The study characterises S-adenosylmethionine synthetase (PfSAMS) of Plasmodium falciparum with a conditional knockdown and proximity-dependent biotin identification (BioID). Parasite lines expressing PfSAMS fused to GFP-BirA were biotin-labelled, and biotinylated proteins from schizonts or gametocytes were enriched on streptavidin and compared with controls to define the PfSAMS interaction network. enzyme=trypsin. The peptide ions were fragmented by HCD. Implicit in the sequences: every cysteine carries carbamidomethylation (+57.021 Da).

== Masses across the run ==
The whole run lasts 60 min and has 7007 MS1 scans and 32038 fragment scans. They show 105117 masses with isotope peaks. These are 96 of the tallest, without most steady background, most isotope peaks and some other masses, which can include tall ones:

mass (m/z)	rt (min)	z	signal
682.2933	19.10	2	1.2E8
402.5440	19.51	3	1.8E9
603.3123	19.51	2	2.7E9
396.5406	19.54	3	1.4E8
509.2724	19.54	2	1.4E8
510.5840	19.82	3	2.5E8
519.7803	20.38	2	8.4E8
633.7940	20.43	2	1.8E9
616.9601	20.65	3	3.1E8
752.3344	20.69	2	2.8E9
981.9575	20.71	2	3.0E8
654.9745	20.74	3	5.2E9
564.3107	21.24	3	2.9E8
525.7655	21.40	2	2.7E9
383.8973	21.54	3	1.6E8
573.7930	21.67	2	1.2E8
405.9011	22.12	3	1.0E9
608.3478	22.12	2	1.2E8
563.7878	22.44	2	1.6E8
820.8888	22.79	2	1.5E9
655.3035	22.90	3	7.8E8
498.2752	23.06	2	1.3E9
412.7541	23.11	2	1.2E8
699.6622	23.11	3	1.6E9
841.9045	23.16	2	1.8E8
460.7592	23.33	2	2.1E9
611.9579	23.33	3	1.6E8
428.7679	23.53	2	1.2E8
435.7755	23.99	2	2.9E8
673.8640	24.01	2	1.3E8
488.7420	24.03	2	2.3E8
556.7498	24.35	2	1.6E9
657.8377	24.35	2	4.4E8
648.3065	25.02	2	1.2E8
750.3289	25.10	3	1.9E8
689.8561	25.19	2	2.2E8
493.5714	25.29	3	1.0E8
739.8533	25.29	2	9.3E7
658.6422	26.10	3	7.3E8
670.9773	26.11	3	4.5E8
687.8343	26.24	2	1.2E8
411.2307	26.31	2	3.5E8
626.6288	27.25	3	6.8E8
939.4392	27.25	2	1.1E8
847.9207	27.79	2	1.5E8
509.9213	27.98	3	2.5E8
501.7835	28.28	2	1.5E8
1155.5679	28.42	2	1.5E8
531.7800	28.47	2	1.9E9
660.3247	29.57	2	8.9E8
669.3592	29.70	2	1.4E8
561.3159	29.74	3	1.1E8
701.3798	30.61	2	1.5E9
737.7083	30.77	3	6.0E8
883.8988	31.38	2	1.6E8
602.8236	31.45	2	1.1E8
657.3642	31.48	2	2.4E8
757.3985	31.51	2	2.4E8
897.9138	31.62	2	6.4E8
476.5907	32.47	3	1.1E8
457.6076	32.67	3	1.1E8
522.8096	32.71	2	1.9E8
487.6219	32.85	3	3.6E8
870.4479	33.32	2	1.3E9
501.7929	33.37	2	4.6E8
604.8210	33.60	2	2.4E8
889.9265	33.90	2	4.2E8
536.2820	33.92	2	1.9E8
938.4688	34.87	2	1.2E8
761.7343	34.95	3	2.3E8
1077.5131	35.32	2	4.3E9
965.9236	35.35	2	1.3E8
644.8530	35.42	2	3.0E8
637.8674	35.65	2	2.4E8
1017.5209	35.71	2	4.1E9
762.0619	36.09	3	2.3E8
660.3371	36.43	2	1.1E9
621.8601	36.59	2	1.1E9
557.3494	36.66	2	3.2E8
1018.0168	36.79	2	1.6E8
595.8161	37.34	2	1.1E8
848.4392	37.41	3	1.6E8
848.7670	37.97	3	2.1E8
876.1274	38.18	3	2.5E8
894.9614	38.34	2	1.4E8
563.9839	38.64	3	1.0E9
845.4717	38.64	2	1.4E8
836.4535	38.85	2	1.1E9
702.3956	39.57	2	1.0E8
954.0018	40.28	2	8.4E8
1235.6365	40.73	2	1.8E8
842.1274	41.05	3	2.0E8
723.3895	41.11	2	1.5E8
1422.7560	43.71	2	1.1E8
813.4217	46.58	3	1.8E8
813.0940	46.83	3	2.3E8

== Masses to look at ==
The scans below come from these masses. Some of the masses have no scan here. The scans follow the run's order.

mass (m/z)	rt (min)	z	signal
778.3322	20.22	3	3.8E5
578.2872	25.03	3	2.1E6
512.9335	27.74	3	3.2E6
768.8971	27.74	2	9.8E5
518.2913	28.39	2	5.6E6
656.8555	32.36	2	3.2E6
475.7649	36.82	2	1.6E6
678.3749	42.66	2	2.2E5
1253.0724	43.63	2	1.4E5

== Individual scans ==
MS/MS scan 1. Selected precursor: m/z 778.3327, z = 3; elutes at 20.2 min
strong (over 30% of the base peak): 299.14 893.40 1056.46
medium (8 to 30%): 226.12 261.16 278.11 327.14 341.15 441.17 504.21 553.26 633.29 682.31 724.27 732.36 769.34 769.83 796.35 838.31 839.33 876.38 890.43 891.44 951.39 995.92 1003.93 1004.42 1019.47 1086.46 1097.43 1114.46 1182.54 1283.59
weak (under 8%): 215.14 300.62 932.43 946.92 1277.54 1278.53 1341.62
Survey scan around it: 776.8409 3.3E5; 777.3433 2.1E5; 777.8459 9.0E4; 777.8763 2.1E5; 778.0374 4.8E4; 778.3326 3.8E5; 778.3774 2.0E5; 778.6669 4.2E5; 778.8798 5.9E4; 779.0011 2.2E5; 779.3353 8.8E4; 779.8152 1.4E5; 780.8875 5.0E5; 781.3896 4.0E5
Ion assignments:
261.16 → y2
278.11 → internal YN
299.14 → a2
327.14 → b2
341.15 → internal PNE
441.17 → b3
504.21 → internal YPNE
553.26 → y4
633.29 → y10-H2O^2
682.31 → y5
796.35 → y6
876.38 → y7-NH3
893.40 → y7
946.92 → y16^2
1003.93 → y17^2
1056.46 → y8
1283.59 → y10
ID: YYNNDGGEHNIYPNEYENK 99%

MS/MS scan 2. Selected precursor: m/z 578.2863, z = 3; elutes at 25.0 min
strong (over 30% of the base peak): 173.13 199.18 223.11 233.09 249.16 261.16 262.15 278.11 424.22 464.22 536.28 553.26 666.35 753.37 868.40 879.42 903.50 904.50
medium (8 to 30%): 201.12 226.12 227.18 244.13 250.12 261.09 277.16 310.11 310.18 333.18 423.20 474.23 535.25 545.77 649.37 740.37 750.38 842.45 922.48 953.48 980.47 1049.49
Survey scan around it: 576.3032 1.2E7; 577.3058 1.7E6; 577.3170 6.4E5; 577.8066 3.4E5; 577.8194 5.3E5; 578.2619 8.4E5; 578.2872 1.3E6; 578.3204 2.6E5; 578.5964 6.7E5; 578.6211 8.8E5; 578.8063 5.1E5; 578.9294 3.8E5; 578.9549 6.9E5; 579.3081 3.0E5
Ion assignments:
199.18 → a2
227.18 → b2
244.13 → y2-NH3
261.16 → y2
310.11 → internal GHD
423.20 → internal LGHD
424.22 → y3
535.25 → y4-H2O
536.28 → b5
553.26 → y4
649.37 → b6
666.35 → y5
753.37 → y6
868.40 → y7
980.47 → b9
1049.49 → b10-H2O
ID: LLGHDISEDSLEYNK 99%

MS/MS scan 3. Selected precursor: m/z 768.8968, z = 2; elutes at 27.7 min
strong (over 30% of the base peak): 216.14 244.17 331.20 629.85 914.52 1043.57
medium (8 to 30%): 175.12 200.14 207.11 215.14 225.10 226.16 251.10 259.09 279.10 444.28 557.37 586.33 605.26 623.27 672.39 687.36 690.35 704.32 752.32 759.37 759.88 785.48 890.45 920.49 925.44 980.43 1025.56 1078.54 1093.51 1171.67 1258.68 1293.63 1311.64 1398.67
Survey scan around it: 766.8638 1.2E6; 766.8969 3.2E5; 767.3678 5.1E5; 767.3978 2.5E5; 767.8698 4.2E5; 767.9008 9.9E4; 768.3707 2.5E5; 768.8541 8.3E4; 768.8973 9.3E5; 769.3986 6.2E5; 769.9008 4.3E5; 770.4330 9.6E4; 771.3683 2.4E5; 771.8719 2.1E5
Ion assignments:
216.14 → internal SK
226.16 → y2-H2O
244.17 → y2
251.10 → a2
259.09 → internal EE
279.10 → b2
331.20 → y3
444.28 → y4
557.37 → y5
586.33 → y10^2
605.26 → b5-H2O
623.27 → b5
629.85 → y11^2
672.39 → y6
687.36 → y12^2
752.32 → b6
759.88 → parent-H2O^2
785.48 → y7
914.52 → y8
980.43 → b8
1025.56 → y9-H2O
1043.57 → y9
1093.51 → b9
1171.67 → y10
1293.63 → b11
ID: YDSKEELDILSPK 99%

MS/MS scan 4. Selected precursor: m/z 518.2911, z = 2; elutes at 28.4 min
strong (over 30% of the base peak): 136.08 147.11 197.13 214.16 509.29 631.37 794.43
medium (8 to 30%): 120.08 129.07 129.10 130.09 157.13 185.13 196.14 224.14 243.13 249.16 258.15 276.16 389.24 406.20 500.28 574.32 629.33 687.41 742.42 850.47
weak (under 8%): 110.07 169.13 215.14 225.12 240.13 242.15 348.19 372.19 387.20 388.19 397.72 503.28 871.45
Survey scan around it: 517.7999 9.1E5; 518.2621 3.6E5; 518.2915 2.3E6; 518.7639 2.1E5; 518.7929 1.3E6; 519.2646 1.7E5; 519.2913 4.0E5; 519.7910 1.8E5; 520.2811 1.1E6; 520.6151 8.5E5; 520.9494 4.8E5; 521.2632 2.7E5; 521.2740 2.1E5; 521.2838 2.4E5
Ion assignments:
129.10 → y1-H2O
130.09 → y1-NH3
136.08 → imm Y
147.11 → y1
214.16 → a2
224.14 → b2-H2O
225.12 → b2-NH3
242.15 → b2
243.13 → internal LE
258.15 → y2-H2O
276.16 → y2
387.20 → b3-H2O
388.19 → b3-NH3
389.24 → y3
397.72 → y6^2
406.20 → internal YLE
509.29 → parent-H2O^2
629.33 → b5-H2O
631.37 → y5
742.42 → b6-H2O
794.43 → y6
871.45 → b7-H2O
ID: QIYLELEK 99%

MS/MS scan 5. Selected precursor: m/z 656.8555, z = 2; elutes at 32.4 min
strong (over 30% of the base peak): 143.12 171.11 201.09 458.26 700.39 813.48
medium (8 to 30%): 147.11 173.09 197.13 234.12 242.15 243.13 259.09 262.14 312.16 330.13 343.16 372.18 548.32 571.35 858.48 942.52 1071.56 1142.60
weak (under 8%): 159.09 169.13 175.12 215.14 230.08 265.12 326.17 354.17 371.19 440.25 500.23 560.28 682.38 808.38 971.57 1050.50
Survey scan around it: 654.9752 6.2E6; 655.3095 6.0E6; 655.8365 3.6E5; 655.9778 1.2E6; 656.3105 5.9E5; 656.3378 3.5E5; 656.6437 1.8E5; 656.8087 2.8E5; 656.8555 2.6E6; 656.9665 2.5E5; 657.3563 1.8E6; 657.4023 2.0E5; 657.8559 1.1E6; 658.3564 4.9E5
Ion assignments:
143.12 → a2
147.11 → y1
169.13 → internal PV-CO
171.11 → b2
173.09 → internal AE-CO
197.13 → internal PV
201.09 → internal AE
242.15 → b3
259.09 → internal EE
262.14 → y2
312.16 → internal PVD
330.13 → internal AEE
354.17 → internal EEI-H2O
371.19 → b4
372.18 → internal EEI
440.25 → y4-H2O
458.26 → y4
500.23 → b5
571.35 → y5
682.38 → y6-H2O
700.39 → y6
813.48 → y7
942.52 → y8
1071.56 → y9
1142.60 → y10
ID: GLAEEIELPVDK 99%

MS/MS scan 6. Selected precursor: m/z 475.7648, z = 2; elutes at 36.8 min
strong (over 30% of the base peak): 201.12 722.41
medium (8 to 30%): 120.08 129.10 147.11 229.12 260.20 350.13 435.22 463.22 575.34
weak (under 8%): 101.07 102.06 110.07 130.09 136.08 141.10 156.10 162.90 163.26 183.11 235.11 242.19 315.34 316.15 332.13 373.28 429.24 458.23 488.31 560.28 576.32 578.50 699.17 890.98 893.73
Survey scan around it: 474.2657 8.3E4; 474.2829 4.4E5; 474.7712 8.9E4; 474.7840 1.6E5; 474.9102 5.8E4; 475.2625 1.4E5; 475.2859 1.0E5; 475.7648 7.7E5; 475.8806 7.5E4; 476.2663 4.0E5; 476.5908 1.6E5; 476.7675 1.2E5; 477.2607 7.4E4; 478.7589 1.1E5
Ion assignments:
120.08 → imm F
129.10 → y1-H2O
130.09 → y1-NH3
147.11 → y1
201.12 → a2
229.12 → b2
235.11 → internal FS
242.19 → y2-H2O
260.20 → y2
316.15 → internal SDI
332.13 → internal FSD-H2O
350.13 → internal FSD
373.28 → y3
429.24 → internal SDII
435.22 → a4
463.22 → b4
488.31 → y4
575.34 → y5
722.41 → y6
ID: DIFSDIIK 99%

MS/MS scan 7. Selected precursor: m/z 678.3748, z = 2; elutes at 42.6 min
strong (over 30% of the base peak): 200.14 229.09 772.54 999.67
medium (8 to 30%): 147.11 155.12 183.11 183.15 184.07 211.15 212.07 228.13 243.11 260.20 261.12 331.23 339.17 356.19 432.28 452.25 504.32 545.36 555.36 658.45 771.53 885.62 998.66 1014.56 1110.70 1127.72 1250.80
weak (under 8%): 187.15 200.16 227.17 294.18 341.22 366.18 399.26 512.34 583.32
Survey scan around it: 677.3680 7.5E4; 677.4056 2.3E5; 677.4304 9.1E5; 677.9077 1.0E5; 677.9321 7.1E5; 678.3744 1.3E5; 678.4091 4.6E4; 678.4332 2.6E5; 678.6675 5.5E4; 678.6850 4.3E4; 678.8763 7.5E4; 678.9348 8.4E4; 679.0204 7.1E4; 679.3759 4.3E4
Ion assignments:
147.11 → y1
212.07 → b2-NH3
229.09 → b2
294.18 → y2
504.32 → y4
1014.56 → y8
ID: NNISYIFPLFK 99%
Likely co-fragmented peptide: NLQNLLILTAIK, charge 2, m/z 677.43; its peaks: b2 228.13, y2 260.20, y3 331.23, b3 356.19, y4 432.28, y5 545.36, b5 583.32, y6 658.45, y7 771.53, y9 998.66

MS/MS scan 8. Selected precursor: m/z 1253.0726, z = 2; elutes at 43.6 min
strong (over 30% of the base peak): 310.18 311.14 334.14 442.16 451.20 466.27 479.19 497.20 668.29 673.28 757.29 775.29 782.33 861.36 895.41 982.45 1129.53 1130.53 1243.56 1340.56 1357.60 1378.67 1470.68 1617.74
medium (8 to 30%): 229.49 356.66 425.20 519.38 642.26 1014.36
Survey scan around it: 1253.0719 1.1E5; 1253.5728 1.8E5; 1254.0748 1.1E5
Ion assignments:
310.18 → y2
311.14 → internal FY
334.14 → b3
425.20 → y3
442.16 → internal YYD
479.19 → b4-H2O
497.20 → b4
642.26 → b5-H2O
668.29 → y5
757.29 → b6-H2O
775.29 → b6
782.33 → y6
895.41 → y7
982.45 → y8
1129.53 → y9
1130.53 → b9-H2O
1243.56 → y10
1340.56 → y11-NH3
1357.60 → y11
1470.68 → y12
1617.74 → y13
ID: EGFYYDIFLNNFSINNEDYK 99%

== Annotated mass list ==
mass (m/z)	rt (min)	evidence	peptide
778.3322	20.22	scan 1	YYNNDGGEHNIYPNEYENK
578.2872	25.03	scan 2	LLGHDISEDSLEYNK
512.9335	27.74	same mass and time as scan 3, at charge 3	YDSKEELDILSPK
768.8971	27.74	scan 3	YDSKEELDILSPK
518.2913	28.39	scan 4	QIYLELEK
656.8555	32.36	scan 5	GLAEEIELPVDK
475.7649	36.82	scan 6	DIFSDIIK
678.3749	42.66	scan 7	NNISYIFPLFK
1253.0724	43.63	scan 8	EGFYYDIFLNNFSINNEDYK